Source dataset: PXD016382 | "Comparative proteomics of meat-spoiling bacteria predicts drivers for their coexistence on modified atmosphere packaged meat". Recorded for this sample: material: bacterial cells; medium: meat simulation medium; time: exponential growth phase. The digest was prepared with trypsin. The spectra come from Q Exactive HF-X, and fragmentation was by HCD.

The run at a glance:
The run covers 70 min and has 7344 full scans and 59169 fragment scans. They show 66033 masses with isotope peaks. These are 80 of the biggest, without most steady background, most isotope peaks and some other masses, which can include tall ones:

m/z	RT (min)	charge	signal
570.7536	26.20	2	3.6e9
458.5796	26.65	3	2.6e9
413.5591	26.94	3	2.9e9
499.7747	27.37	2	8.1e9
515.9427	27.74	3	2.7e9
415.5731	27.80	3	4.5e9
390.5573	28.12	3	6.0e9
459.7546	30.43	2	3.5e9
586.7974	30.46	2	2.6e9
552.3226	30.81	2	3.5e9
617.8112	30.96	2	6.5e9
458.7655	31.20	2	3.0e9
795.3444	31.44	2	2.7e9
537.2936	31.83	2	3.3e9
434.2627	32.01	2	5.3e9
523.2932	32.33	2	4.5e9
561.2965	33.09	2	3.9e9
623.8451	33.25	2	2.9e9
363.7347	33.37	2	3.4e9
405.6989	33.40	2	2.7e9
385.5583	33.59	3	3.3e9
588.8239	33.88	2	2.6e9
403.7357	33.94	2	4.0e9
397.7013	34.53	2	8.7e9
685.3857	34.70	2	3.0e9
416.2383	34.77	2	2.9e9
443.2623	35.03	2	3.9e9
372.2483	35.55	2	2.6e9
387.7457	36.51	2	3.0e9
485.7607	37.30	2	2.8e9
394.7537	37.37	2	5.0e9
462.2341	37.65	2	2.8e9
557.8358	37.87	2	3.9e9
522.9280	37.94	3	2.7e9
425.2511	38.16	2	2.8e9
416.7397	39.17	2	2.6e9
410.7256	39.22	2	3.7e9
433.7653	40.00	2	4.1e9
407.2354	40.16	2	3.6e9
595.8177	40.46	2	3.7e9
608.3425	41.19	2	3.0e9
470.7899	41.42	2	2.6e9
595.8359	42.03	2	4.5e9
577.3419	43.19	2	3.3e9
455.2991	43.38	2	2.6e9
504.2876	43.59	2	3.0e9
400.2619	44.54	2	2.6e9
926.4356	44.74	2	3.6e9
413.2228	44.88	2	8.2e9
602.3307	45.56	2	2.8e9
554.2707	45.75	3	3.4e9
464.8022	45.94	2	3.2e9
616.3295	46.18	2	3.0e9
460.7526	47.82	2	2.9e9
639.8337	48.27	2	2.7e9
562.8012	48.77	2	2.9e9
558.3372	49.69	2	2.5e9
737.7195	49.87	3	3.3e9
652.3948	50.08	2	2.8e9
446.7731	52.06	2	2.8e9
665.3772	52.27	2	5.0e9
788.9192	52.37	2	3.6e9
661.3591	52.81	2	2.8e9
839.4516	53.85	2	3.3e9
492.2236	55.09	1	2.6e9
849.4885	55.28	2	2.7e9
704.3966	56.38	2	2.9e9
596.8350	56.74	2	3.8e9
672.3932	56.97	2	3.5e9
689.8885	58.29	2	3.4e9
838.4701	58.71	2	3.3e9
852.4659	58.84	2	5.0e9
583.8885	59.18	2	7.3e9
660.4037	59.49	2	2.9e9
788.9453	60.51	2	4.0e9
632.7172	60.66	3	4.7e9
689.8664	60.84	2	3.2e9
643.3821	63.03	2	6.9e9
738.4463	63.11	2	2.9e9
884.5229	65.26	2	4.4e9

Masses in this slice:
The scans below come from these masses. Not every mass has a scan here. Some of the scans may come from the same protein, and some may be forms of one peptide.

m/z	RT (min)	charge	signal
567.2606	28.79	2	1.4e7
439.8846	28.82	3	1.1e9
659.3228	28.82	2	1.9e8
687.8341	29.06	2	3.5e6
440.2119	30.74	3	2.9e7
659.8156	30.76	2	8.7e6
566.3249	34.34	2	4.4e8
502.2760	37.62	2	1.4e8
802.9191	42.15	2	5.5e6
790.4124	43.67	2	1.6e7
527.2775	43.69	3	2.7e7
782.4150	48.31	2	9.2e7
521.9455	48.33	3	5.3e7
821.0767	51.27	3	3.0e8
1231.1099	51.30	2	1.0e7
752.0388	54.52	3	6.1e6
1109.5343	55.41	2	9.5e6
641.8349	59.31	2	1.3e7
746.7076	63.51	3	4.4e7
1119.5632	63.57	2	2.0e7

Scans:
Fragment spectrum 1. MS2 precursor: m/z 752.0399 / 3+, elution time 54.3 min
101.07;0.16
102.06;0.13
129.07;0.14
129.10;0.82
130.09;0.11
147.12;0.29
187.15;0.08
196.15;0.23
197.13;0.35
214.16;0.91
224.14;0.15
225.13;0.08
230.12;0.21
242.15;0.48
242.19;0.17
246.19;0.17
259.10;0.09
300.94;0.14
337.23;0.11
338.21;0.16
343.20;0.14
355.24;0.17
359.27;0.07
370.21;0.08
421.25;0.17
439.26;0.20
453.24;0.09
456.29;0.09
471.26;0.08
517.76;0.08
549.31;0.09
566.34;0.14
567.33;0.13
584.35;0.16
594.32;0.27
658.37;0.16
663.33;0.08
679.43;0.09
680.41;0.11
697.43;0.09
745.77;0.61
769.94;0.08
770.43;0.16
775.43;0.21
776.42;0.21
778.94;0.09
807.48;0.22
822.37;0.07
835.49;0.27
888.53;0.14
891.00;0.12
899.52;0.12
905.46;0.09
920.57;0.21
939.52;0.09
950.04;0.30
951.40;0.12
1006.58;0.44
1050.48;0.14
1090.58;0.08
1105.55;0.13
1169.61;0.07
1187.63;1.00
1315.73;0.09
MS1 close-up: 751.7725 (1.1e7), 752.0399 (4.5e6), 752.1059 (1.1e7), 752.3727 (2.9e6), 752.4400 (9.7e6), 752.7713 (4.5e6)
Possible sequences:
#1 HIEPWIEEAVVEM[Oxidation]ENDGIK: 90%
From: Coproporphyrin III ferrochelatase (hemH, A0A2X0R689)
Fragment assignments: 147.12: y1+, 822.37: y7+, 951.40: y8+, 1050.48: y9+, 663.33: b5+, 776.42: b6+, 905.46: b7+, 453.24: b7++, 517.76: b8++, 1105.55: b9+, 129.10: y1-H2O+, 130.09: y1-NH3+, 242.19: y2-H2O+, 230.12: b4-H2O++, 102.06: immonium E
Looks chimeric with: QILTQLQLKPSDLGTEELVK (3+), giving 242.15: b2+, 246.19: y2+, 355.24: b3+, 359.27: y3+, 456.29: b4+, 584.35: b5+, 697.43: b6+, 775.43: y7+, 1090.58: y10+, 1187.63: y11+, 1315.73: y12+

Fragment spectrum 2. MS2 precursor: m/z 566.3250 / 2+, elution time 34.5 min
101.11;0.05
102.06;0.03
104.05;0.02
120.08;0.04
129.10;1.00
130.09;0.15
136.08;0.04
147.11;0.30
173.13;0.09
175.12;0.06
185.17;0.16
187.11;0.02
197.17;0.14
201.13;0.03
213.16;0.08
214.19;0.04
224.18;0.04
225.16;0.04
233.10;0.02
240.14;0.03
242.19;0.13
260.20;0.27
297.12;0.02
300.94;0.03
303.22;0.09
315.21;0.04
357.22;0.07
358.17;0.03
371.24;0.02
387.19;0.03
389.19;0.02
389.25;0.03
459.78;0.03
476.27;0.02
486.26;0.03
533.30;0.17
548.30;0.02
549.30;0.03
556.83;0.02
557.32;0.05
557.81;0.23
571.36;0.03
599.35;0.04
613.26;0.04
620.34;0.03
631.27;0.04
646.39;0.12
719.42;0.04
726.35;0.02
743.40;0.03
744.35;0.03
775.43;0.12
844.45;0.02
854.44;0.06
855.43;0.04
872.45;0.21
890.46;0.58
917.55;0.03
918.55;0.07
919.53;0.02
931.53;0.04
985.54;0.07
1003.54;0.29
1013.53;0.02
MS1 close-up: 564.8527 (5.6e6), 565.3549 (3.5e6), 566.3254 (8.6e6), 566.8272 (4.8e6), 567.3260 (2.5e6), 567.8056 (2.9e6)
Possible sequences:
#1 KIDEIGSEIK: 99%
From: Coproporphyrin III ferrochelatase (hemH, A0A2X0R689)
Fragment assignments: 147.11: y1+, 260.20: y2+, 389.25: y3+, 476.27: y4+, 533.30: y5+, 646.39: y6+, 775.43: y7+, 890.46: y8+, 1003.54: y9+, 242.19: b2+, 357.22: b3+, 486.26: b4+, 599.35: b5+, 743.40: b7+, 872.45: b8+, 985.54: b9+, 129.10: y1-H2O+, 130.09: y1-NH3+, 371.24: y3-H2O+, 224.18: b2-H2O+, 225.16: b2-NH3+, 854.44: b8-H2O+, 855.43: b8-NH3+, 101.11: a1+, 214.19: a2+, 571.36: a5+, 844.45: a8+, 557.32: precursor-H2O++, 557.81: precursor-NH3++, 387.19: int. EIGS, 102.06: immonium E

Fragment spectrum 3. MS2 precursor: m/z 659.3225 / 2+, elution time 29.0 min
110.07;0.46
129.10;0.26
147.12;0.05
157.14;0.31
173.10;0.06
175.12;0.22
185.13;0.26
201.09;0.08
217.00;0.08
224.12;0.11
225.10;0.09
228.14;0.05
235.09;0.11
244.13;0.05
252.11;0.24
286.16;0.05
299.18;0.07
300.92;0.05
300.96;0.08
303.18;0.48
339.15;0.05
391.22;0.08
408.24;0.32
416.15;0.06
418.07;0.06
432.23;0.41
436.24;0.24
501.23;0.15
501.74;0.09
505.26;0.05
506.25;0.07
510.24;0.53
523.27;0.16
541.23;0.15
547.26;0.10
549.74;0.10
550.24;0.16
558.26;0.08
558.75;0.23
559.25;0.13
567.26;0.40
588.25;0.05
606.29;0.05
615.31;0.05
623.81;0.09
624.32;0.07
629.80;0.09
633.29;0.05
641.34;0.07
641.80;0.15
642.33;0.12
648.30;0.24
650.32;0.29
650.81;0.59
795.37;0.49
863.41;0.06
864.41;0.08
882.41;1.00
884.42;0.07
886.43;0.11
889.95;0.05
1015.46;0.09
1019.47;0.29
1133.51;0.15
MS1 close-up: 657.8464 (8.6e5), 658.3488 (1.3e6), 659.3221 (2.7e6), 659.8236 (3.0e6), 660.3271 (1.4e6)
Possible sequences:
#1 ALNHSFTDEQR: 99%
From: Coproporphyrin III ferrochelatase (hemH, A0A2X0R689)
Fragment assignments: 175.12: y1+, 303.18: y2+, 432.23: y3+, 547.26: y4+, 648.30: y5+, 795.37: y6+, 882.41: y7+, 1019.47: y8+, 510.24: y8++, 1133.51: y9+, 567.26: y9++, 623.81: y10++, 185.13: b2+, 299.18: b3+, 436.24: b4+, 523.27: b5+, 1015.46: b9+, 286.16: y2-NH3+, 501.23: y8-H2O++, 558.26: y9-H2O++, 558.75: y9-NH3++, 505.26: b5-H2O+, 506.25: b5-NH3+, 157.14: a2+, 408.24: a4+, 650.32: precursor-H2O++, 650.81: precursor-NH3++, 224.12: int. NH-CO, 225.10: int. HS, 228.14: int. LN, 252.11: int. NH, 339.15: int. NHS, 110.07: immonium H

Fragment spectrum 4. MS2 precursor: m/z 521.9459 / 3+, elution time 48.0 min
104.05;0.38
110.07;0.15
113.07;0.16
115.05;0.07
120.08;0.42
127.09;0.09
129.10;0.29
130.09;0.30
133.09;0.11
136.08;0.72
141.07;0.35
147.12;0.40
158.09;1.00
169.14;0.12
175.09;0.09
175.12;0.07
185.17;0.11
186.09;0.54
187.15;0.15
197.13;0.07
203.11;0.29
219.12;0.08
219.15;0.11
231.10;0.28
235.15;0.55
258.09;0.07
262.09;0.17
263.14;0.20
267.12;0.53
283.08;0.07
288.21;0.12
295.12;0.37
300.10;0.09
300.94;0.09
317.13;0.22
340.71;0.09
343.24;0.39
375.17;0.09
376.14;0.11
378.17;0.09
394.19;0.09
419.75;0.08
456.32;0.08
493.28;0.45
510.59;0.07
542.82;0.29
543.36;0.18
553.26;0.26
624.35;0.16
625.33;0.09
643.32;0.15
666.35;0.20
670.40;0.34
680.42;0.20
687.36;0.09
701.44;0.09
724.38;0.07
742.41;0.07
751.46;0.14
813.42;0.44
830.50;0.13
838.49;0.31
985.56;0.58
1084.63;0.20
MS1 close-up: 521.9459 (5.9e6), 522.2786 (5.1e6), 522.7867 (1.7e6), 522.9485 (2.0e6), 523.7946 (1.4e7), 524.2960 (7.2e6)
Possible sequences:
#1 NAMYVFSAHSLPVK: 99%
From: Coproporphyrin III ferrochelatase (hemH, A0A2X0R689)
Fragment assignments: 147.12: y1+, 343.24: y3+, 456.32: y4+, 543.36: y5+, 680.42: y6+, 340.71: y6++, 751.46: y7+, 838.49: y8+, 419.75: y8++, 985.56: y9+, 493.28: y9++, 1084.63: y10+, 542.82: y10++, 624.35: y11++, 186.09: b2+, 317.13: b3+, 129.10: y1-H2O+, 130.09: y1-NH3+, 300.10: b3-NH3+, 158.09: a2+, 169.14: int. PV-CO, 197.13: int. PV, 235.15: int. YV-CO, 263.14: int. YV, 267.12: int. MY-CO, 295.12: int. MY, 394.19: int. MYV, 104.05: immonium M, 110.07: immonium H, 120.08: immonium F, 136.08: immonium Y

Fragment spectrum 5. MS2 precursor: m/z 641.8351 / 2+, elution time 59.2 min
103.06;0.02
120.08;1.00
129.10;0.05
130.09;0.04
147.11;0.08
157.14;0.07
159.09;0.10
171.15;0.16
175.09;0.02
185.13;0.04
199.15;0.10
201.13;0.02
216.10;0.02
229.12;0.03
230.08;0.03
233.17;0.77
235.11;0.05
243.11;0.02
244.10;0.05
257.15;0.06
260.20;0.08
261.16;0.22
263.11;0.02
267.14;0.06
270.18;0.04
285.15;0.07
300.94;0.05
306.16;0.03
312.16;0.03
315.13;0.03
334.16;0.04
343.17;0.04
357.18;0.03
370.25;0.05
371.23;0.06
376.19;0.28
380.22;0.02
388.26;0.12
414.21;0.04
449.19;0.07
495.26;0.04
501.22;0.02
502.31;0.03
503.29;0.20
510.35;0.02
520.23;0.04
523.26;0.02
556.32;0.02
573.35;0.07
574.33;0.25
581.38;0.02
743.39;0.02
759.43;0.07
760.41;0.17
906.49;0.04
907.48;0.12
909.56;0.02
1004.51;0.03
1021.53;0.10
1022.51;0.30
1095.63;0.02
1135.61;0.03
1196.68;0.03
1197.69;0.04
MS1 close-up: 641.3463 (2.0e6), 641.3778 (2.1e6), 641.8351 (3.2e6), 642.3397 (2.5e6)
Possible sequences:
#1 FLDFWAN[Deamidated]QIK: 99%
From: Coproporphyrin III ferrochelatase (hemH, A0A2X0R689)
Fragment assignments: 147.11: y1+, 260.20: y2+, 388.26: y3+, 503.29: y4+, 574.33: y5+, 760.41: y6+, 907.48: y7+, 1022.51: y8+, 1135.61: y9+, 261.16: b2+, 376.19: b3+, 523.26: b4+, 129.10: y1-H2O+, 130.09: y1-NH3+, 370.25: y3-H2O+, 371.23: y3-NH3+, 743.39: y6-NH3+, 1004.51: y8-H2O+, 233.17: a2+, 201.13: int. LD-CO, 216.10: int. N[Deamidated]Q-CO, 229.12: int. LD, 235.11: int. DF-CO, 244.10: int. N[Deamidated]Q, 263.11: int. DF, 306.16: int. FW-CO, 315.13: int. AN[Deamidated]Q, 334.16: int. FW, 357.18: int. N[Deamidated]QI, 449.19: int. DFW, 501.22: int. WAN[Deamidated]Q, 520.23: int. DFWA, 120.08: immonium F, 159.09: immonium W

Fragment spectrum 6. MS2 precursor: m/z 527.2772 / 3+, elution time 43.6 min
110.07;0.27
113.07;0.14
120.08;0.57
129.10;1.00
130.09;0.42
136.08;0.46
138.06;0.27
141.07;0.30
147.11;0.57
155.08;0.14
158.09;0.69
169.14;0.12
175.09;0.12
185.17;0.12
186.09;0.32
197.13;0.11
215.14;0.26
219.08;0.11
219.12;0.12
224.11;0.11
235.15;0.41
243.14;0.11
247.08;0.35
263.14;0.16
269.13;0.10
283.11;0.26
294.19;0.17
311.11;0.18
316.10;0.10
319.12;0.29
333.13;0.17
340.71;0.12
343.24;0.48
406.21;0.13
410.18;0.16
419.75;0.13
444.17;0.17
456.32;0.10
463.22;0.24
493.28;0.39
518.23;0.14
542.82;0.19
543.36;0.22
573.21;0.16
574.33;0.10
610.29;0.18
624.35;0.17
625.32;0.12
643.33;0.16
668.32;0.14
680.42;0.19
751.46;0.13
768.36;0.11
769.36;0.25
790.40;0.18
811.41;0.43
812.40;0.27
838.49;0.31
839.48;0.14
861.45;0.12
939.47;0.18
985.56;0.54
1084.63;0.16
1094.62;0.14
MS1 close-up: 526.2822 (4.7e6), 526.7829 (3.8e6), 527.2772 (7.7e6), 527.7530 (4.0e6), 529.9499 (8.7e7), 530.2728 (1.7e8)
Compared with scan 4, this peptide measures about 15.99 Da heavier. The peaks in common include scan 4's y7+, y8+, y8++, y9+, y9++, y10+, y10++ and y11++. Moved by the same mass: that scan's b3+ to 333.13.
Possible sequences:
#1 NAM[Oxidation]YVFSAHSLPVK: 99%
From: Coproporphyrin III ferrochelatase (hemH, A0A2X0R689)
Fragment assignments: 147.11: y1+, 343.24: y3+, 456.32: y4+, 680.42: y6+, 340.71: y6++, 751.46: y7+, 838.49: y8+, 419.75: y8++, 985.56: y9+, 493.28: y9++, 1084.63: y10+, 542.82: y10++, 624.35: y11++, 186.09: b2+, 333.13: b3+, 129.10: y1-H2O+, 130.09: y1-NH3+, 269.13: b3-CH4SO+, 316.10: b3-NH3+, 610.29: b11-H2O++, 158.09: a2+, 169.14: int. PV-CO, 197.13: int. PV, 219.08: int. AM[Oxidation], 235.15: int. YV-CO, 263.14: int. YV, 283.11: int. M[Oxidation]Y-CO, 311.11: int. M[Oxidation]Y, 410.18: int. M[Oxidation]YV, 110.07: immonium H, 120.08: immonium F, 136.08: immonium Y

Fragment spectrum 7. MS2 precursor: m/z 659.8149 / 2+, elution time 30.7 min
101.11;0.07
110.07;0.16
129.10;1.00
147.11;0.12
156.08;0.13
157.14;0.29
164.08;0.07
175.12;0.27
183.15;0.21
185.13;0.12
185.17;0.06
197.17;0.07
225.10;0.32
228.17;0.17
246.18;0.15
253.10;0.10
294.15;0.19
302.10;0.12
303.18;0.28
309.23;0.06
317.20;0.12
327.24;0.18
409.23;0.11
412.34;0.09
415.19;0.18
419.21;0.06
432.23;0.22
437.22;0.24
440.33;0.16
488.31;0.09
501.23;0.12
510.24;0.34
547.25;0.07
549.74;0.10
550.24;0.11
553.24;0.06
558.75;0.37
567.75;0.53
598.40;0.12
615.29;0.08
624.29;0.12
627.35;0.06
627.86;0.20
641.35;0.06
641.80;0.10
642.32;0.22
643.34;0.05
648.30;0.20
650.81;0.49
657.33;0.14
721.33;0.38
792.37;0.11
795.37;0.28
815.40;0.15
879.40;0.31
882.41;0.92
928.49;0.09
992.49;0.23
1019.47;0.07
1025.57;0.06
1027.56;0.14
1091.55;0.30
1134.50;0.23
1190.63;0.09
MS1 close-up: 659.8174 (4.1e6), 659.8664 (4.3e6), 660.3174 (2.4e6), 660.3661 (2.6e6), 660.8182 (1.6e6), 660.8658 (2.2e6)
Compared with scan 3, the neutral mass is about 0.98 Da heavier. Recurring here: that scan's y2+, y3+, y4+, y5+, y6+, y7+, y8+ and y8++. Shifted by that mass, divided by the ion's charge: scan 3's b4+ to 437.22, y9+ to 1134.50, y9++ to 567.75, y10++ to 624.29.
Possible sequences:
#1 ALN[Deamidated]HSFTDEQR: 99%
From: Coproporphyrin III ferrochelatase (hemH, A0A2X0R689)
Fragment assignments: 175.12: y1+, 303.18: y2+, 432.23: y3+, 547.25: y4+, 648.30: y5+, 795.37: y6+, 882.41: y7+, 1019.47: y8+, 510.24: y8++, 1134.50: y9+, 567.75: y9++, 624.29: y10++, 185.13: b2+, 437.22: b4+, 501.23: y8-H2O++, 558.75: y9-H2O++, 615.29: y10-H2O++, 419.21: b4-H2O+, 157.14: a2+, 409.23: a4+, 650.81: precursor-H2O++, 225.10: int. HS, 253.10: int. N[Deamidated]H, 110.07: immonium H

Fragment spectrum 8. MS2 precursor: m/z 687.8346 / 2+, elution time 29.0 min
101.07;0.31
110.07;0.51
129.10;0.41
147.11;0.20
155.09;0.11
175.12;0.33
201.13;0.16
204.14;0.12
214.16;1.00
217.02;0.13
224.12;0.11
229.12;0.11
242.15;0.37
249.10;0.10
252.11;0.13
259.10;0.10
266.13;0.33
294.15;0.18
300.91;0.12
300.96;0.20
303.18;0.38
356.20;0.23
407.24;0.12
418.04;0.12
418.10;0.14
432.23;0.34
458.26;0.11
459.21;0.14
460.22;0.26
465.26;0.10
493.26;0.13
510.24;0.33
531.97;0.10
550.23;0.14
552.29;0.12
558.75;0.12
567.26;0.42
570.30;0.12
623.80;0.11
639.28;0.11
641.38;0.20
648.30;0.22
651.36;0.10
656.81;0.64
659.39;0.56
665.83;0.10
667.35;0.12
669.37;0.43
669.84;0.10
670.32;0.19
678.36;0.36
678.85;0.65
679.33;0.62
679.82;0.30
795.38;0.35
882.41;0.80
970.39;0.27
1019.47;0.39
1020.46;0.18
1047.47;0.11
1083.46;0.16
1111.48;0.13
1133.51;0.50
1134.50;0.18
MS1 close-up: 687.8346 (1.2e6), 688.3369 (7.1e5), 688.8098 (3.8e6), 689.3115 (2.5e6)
Compared with scan 3, this peptide measures about 57.02 Da heavier. Recurring here: that scan's y5+, y6+, y7+, y8+, y8++, y9+, y9++ and y10++. Shifted by that mass: that scan's b2+ to 242.15, b3+ to 356.20, b4+ to 493.26.
Possible sequences:
#1 [Carbamidomethyl]-ALNHSFTDEQR: 90%
From: Coproporphyrin III ferrochelatase (hemH, A0A2X0R689)
Fragment assignments: 175.12: y1+, 303.18: y2+, 432.23: y3+, 648.30: y5+, 795.38: y6+, 882.41: y7+, 1019.47: y8+, 510.24: y8++, 1133.51: y9+, 567.26: y9++, 623.80: y10++, 242.15: b2+, 356.20: b3+, 493.26: b4+, 558.75: y9-NH3++, 101.07: a1+, 214.16: a2+, 465.26: a4+, 679.33: precursor-NH3++, 224.12: int. NH-CO, 252.11: int. NH, 110.07: immonium H

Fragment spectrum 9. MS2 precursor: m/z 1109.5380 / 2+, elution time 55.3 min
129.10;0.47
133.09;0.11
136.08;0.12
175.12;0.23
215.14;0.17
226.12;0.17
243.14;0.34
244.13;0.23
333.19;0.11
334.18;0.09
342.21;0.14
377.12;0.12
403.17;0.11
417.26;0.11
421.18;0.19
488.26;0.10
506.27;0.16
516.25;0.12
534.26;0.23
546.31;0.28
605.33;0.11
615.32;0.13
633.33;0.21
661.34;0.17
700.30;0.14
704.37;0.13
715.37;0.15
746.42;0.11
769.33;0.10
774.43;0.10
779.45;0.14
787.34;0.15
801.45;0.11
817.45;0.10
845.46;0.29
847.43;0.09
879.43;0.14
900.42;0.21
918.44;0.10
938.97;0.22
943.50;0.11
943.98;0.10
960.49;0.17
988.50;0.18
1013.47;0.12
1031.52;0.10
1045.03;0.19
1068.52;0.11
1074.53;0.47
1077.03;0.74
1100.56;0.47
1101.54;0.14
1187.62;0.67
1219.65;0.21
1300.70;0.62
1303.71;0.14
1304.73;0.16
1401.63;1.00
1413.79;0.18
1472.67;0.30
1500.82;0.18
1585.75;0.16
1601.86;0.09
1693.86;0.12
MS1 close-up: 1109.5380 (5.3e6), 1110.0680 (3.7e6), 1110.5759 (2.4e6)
Possible sequences:
#1 EAYGIVLAPQYSGFSTQSYH: 90%
From: Coproporphyrin III ferrochelatase (hemH, A0A2X0R689)
Fragment assignments: 1401.63: y12+, 1472.67: y13+, 1585.75: y14+, 421.18: b4+, 534.26: b5+, 633.33: b6+, 746.42: b7+, 817.45: b8+, 403.17: b4-H2O+, 516.25: b5-H2O+, 615.32: b6-H2O+, 1187.62: b11-H2O+, 506.27: a5+, 334.18: int. YGI, 136.08: immonium Y

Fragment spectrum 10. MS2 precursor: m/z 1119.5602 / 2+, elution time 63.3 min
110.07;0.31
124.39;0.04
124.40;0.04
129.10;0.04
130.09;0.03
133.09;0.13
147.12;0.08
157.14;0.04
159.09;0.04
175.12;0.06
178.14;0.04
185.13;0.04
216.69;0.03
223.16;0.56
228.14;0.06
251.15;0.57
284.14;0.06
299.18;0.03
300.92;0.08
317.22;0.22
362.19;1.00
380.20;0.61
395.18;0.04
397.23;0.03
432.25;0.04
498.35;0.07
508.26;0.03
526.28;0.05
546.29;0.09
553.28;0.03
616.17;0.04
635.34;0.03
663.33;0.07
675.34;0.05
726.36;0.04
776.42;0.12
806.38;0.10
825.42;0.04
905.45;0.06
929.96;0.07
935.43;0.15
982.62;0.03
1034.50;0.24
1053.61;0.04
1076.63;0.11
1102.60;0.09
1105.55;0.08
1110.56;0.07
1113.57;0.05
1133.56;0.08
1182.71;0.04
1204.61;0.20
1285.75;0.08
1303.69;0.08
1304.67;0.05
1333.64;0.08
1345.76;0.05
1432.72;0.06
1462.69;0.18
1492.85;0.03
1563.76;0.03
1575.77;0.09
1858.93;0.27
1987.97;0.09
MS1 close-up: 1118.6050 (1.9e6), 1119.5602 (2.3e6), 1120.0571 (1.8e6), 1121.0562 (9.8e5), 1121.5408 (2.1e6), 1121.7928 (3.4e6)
Compared with scan 1, the neutral mass is about 15.99 Da lighter. The peaks in common include that scan's b5+, b6+, b7+, b9+ and y1+. Shifted by that mass: that scan's y7+ to 806.38.
Possible sequences:
#1 HIEPWIEEAVVEMENDGIK: 99%
From: Coproporphyrin III ferrochelatase (hemH, A0A2X0R689)
Fragment assignments: 147.12: y1+, 317.22: y3+, 432.25: y4+, 546.29: y5+, 675.34: y6+, 806.38: y7+, 935.43: y8+, 1133.56: y10+, 1333.64: y12+, 1462.69: y13+, 1575.77: y14+, 1858.93: y16+, 929.96: y16++, 1987.97: y17+, 251.15: b2+, 380.20: b3+, 663.33: b5+, 776.42: b6+, 905.45: b7+, 1034.50: b8+, 1105.55: b9+, 553.28: b9++, 1204.61: b10+, 1303.69: b11+, 1432.72: b12+, 1563.76: b13+, 129.10: y1-H2O+, 130.09: y1-NH3+, 362.19: b3-H2O+, 223.16: a2+, 635.34: a5+, 1110.56: precursor-H2O++, 284.14: int. PW, 397.23: int. PWI, 526.28: int. IEPW, 726.36: int. PWIEEA, 110.07: immonium H, 159.09: immonium W

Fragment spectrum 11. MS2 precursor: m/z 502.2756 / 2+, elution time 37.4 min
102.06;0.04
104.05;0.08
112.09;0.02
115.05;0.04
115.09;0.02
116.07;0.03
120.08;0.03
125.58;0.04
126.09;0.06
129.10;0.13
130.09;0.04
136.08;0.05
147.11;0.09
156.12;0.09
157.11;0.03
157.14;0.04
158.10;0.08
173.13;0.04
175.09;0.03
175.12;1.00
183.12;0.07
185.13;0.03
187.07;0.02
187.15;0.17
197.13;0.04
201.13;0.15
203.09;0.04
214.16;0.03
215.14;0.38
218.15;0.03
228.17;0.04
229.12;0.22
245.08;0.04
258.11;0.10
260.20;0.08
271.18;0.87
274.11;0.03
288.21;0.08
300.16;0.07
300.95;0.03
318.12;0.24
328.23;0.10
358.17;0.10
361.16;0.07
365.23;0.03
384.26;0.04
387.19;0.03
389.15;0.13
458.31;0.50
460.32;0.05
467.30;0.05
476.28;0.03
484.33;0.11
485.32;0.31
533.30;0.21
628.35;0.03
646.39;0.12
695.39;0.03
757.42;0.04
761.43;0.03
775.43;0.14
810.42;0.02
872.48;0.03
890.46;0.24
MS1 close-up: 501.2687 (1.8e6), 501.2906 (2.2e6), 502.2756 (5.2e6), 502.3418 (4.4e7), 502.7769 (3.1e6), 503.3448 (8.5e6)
Relative to scan 2, the neutral mass is about 128.10 Da lighter. The peaks in common include that scan's y1+, y2+, y4+, y5+, y6+, y7+ and y8+. Shifted by that mass: that scan's b3+ to 229.12 (b2+ here), b4+ to 358.17 (b3+ here).
Possible sequences:
#1 IDEIGSEIK: 99%
From: Coproporphyrin III ferrochelatase (hemH, A0A2X0R689)
Fragment assignments: 147.11: y1+, 260.20: y2+, 476.28: y4+, 533.30: y5+, 646.39: y6+, 775.43: y7+, 890.46: y8+, 229.12: b2+, 358.17: b3+, 129.10: y1-H2O+, 130.09: y1-NH3+, 757.42: y7-H2O+, 201.13: a2+, 274.11: int. GSE, 300.16: int. EIG, 387.19: int. EIGS, 102.06: immonium E

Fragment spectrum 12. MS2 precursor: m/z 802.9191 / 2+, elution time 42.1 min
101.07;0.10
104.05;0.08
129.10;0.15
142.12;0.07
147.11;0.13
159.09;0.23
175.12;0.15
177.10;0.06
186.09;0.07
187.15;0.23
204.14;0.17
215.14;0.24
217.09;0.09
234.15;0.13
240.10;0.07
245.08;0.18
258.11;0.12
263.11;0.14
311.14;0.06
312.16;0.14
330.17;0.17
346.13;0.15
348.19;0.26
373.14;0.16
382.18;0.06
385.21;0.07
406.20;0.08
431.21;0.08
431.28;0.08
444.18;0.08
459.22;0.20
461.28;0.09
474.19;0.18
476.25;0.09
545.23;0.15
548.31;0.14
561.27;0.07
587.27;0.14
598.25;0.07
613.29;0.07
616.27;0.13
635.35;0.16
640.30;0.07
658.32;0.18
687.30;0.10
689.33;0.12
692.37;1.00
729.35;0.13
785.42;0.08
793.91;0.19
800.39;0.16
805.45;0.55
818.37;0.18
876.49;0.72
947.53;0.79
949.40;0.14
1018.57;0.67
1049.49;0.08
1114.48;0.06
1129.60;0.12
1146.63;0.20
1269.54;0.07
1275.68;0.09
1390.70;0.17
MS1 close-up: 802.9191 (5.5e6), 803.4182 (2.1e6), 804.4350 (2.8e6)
Possible sequences:
#1 ITDEQAAALGSSLNSK: 99%
From: Coproporphyrin III ferrochelatase (hemH, A0A2X0R689)
Fragment assignments: 147.11: y1+, 234.15: y2+, 348.19: y3+, 461.28: y4+, 548.31: y5+, 692.37: y7+, 805.45: y8+, 876.49: y9+, 947.53: y10+, 1018.57: y11+, 1146.63: y12+, 1390.70: y14+, 215.14: b2+, 330.17: b3+, 459.22: b4+, 587.27: b5+, 658.32: b6+, 729.35: b7+, 800.39: b8+, 129.10: y1-H2O+, 1129.60: y12-NH3+, 312.16: b3-H2O+, 640.30: b6-H2O+, 187.15: a2+, 793.91: precursor-H2O++, 217.09: int. TD, 240.10: int. EQ-H2O, 245.08: int. DE, 258.11: int. EQ, 346.13: int. TDE, 373.14: int. DEQ, 444.18: int. DEQA, 474.19: int. TDEQ, 101.07: immonium Q

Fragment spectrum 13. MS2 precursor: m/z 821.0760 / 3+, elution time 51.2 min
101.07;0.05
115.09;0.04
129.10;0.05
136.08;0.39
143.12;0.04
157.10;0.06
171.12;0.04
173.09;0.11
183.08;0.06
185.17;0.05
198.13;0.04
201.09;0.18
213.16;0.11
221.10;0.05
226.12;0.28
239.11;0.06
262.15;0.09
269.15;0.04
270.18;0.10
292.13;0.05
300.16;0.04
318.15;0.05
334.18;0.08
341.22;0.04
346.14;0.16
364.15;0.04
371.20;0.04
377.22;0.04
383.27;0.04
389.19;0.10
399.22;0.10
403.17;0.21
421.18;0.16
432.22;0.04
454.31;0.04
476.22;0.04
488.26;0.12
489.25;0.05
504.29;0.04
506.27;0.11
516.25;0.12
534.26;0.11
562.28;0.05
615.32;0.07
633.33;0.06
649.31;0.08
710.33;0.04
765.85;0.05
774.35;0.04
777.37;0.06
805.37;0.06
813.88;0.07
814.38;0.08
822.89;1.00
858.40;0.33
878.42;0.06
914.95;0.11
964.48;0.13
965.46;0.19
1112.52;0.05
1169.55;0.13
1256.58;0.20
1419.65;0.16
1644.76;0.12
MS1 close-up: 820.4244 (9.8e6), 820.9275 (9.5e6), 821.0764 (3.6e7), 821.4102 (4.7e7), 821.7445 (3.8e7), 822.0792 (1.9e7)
Against scan 9, the neutral mass is about 243.14 Da heavier. The peaks in common include scan 9's b4+, b5+ and b6+. Moved by the same mass: scan 9's y12+ to 1644.76 (y14+ here).
Possible sequences:
#1 EAYGIVLAPQYSGFSTQSYHSR: 99%
From: Coproporphyrin III ferrochelatase (hemH, A0A2X0R689)
Fragment assignments: 262.15: y2+, 399.22: y3+, 562.28: y4+, 649.31: y5+, 777.37: y6+, 389.19: y6++, 878.42: y7+, 965.46: y8+, 1112.52: y9+, 1169.55: y10+, 1256.58: y11+, 1419.65: y12+, 710.33: y12++, 774.35: y13++, 1644.76: y14+, 822.89: y14++, 858.40: y15++, 914.95: y16++, 964.48: y17++, 201.09: b2+, 364.15: b3+, 421.18: b4+, 534.26: b5+, 633.33: b6+, 765.85: y13-NH3++, 813.88: y14-H2O++, 814.38: y14-NH3++, 183.08: b2-H2O+, 346.14: b3-H2O+, 403.17: b4-H2O+, 516.25: b5-H2O+, 615.32: b6-H2O+, 173.09: a2+, 506.27: a5+, 143.12: int. GI-CO, 171.12: int. GI, 185.17: int. IV-CO, 198.13: int. PQ-CO, 213.16: int. IV, 221.10: int. YG, 226.12: int. PQ, 270.18: int. GIV, 292.13: int. QY, 334.18: int. YGI, 383.27: int. GIVL, 476.22: int. PQYS, 101.07: immonium Q, 136.08: immonium Y

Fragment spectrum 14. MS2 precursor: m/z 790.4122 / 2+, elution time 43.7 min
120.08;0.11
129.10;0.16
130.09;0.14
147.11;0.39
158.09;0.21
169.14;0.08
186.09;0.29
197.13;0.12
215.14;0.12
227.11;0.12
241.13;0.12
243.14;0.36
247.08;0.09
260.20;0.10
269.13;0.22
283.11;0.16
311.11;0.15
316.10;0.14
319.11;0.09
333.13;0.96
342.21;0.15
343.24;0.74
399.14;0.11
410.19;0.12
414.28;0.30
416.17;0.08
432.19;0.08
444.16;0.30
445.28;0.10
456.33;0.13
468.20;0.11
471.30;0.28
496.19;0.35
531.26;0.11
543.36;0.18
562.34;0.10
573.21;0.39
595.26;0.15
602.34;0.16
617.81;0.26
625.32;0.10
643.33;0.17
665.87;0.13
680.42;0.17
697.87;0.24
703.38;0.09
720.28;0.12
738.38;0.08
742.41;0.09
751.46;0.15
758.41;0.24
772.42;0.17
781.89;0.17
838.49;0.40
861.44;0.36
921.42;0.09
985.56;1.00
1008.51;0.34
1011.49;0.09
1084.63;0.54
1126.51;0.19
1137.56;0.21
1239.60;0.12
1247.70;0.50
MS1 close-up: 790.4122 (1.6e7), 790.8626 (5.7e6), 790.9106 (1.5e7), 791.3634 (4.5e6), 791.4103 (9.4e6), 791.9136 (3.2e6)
The same neutral mass as scan 6, in a different charge state and at about the same time. The peaks in common include that scan's y1+, y3+, y4+, y6+, y7+, y8+, y9+ and y10+.
Possible sequences:
#1 NAM[Oxidation]YVFSAHSLPVK: 99%
From: Coproporphyrin III ferrochelatase (hemH, A0A2X0R689)
Fragment assignments: 147.11: y1+, 343.24: y3+, 456.33: y4+, 543.36: y5+, 680.42: y6+, 751.46: y7+, 838.49: y8+, 985.56: y9+, 1084.63: y10+, 1247.70: y11+, 697.87: y12++, 186.09: b2+, 333.13: b3+, 496.19: b4+, 595.26: b5+, 129.10: y1-H2O+, 130.09: y1-NH3+, 665.87: y12-CH4SO++, 269.13: b3-CH4SO+, 316.10: b3-NH3+, 432.19: b4-CH4SO+, 531.26: b5-CH4SO+, 158.09: a2+, 468.20: a4+, 758.41: precursor-CH4SO++, 169.14: int. PV-CO, 197.13: int. PV, 283.11: int. M[Oxidation]Y-CO, 311.11: int. M[Oxidation]Y, 120.08: immonium F
Looks chimeric with: IEVLDSNETGVGGYK (2+), giving 243.14: b2+, 342.21: b3+, 1011.49: y10+, 1126.51: y11+, 1239.60: y12+

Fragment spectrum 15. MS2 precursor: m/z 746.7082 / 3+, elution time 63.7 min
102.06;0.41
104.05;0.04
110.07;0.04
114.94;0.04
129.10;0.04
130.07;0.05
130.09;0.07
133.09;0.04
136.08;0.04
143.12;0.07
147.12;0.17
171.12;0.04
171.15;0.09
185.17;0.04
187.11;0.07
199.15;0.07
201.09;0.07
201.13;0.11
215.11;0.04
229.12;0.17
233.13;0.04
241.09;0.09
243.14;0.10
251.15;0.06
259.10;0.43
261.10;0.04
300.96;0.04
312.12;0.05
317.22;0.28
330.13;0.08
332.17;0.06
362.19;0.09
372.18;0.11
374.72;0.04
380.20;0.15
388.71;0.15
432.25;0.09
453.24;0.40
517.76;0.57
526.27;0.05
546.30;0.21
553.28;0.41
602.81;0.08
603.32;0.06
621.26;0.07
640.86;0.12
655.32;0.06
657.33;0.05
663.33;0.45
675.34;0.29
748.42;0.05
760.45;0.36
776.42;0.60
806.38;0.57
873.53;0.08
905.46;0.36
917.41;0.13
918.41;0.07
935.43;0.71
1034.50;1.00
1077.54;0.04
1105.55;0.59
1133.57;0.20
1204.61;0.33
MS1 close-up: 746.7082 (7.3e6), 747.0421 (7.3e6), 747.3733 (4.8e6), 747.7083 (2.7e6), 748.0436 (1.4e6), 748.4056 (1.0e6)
Same neutral mass as scan 10, in a different charge state and at about the same time. Shared peaks include that scan's y1+, y3+, y4+, y5+, y6+, y7+, y8+ and y10+.
Possible sequences:
#1 HIEPWIEEAVVEMENDGIK: 99%
From: Coproporphyrin III ferrochelatase (hemH, A0A2X0R689)
Fragment assignments: 147.12: y1+, 317.22: y3+, 432.25: y4+, 546.30: y5+, 675.34: y6+, 806.38: y7+, 935.43: y8+, 1133.57: y10+, 251.15: b2+, 380.20: b3+, 663.33: b5+, 332.17: b5++, 776.42: b6+, 388.71: b6++, 905.46: b7+, 453.24: b7++, 1034.50: b8+, 517.76: b8++, 1105.55: b9+, 553.28: b9++, 1204.61: b10+, 602.81: b10++, 129.10: y1-H2O+, 130.09: y1-NH3+, 657.33: y6-H2O+, 917.41: y8-H2O+, 918.41: y8-NH3+, 362.19: b3-H2O+, 143.12: int. AV-CO, 171.12: int. AV, 171.15: int. VV-CO, 199.15: int. VV, 201.09: int. EA, 201.13: int. VE-CO, 229.12: int. VE, 241.09: int. EE-H2O, 243.14: int. IE, 259.10: int. EE, 261.10: int. EM, 312.12: int. EEA-H2O, 330.13: int. EEA, 372.18: int. IEE, 526.27: int. IEPW, 655.32: int. PWIEE, 102.06: immonium E, 104.05: immonium M, 110.07: immonium H

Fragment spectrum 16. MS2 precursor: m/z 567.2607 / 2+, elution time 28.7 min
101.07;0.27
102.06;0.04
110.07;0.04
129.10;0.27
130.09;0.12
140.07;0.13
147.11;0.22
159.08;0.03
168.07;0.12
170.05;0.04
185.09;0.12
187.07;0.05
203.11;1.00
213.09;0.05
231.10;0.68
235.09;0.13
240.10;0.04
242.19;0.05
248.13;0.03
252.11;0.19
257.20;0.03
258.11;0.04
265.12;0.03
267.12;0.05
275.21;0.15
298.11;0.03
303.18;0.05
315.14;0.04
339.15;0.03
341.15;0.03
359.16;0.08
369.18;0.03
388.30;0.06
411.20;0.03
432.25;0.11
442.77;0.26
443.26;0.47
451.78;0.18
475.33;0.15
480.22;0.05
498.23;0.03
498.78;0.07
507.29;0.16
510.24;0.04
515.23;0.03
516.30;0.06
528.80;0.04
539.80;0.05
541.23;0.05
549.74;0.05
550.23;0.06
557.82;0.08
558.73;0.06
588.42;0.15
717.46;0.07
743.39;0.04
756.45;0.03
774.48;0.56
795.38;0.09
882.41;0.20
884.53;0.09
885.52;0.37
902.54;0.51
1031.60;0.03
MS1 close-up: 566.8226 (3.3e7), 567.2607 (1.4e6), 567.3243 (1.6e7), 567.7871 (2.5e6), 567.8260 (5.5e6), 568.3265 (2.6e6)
Possible sequences: no peptide assigned

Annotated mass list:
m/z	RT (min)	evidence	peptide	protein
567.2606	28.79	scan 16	unlabelled	-
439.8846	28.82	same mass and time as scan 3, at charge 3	ALNHSFTDEQR	hemH
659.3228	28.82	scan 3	ALNHSFTDEQR	hemH
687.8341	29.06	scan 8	[Carbamidomethyl]-ALNHSFTDEQR	hemH
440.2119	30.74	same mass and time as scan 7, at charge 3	ALN[Deamidated]HSFTDEQR	hemH
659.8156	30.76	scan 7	ALN[Deamidated]HSFTDEQR	hemH
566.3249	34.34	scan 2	KIDEIGSEIK	hemH
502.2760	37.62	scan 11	IDEIGSEIK	hemH
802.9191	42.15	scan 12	ITDEQAAALGSSLNSK	hemH
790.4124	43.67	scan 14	NAM[Oxidation]YVFSAHSLPVK	hemH
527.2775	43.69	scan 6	NAM[Oxidation]YVFSAHSLPVK	hemH
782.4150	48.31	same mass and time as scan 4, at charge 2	NAMYVFSAHSLPVK	hemH
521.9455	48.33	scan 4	NAMYVFSAHSLPVK	hemH
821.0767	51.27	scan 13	EAYGIVLAPQYSGFSTQSYHSR	hemH
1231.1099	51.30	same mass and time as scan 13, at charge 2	EAYGIVLAPQYSGFSTQSYHSR	hemH
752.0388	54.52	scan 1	HIEPWIEEAVVEM[Oxidation]ENDGIK	hemH
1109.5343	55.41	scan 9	EAYGIVLAPQYSGFSTQSYH	hemH
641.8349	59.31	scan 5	FLDFWAN[Deamidated]QIK	hemH
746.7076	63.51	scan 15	HIEPWIEEAVVEMENDGIK	hemH
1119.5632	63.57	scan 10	HIEPWIEEAVVEMENDGIK	hemH

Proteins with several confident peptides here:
- Scans 1, 2, 3, 4, 5, 6, 7, 8, 9, 10, 11, 12, 13, 14 and 15: 9 peptides of Coproporphyrin III ferrochelatase (hemH, A0A2X0R689). These scans cover residues 57-72, 86-126, 130-139, 152-172 and 174-187 of its 310 residues.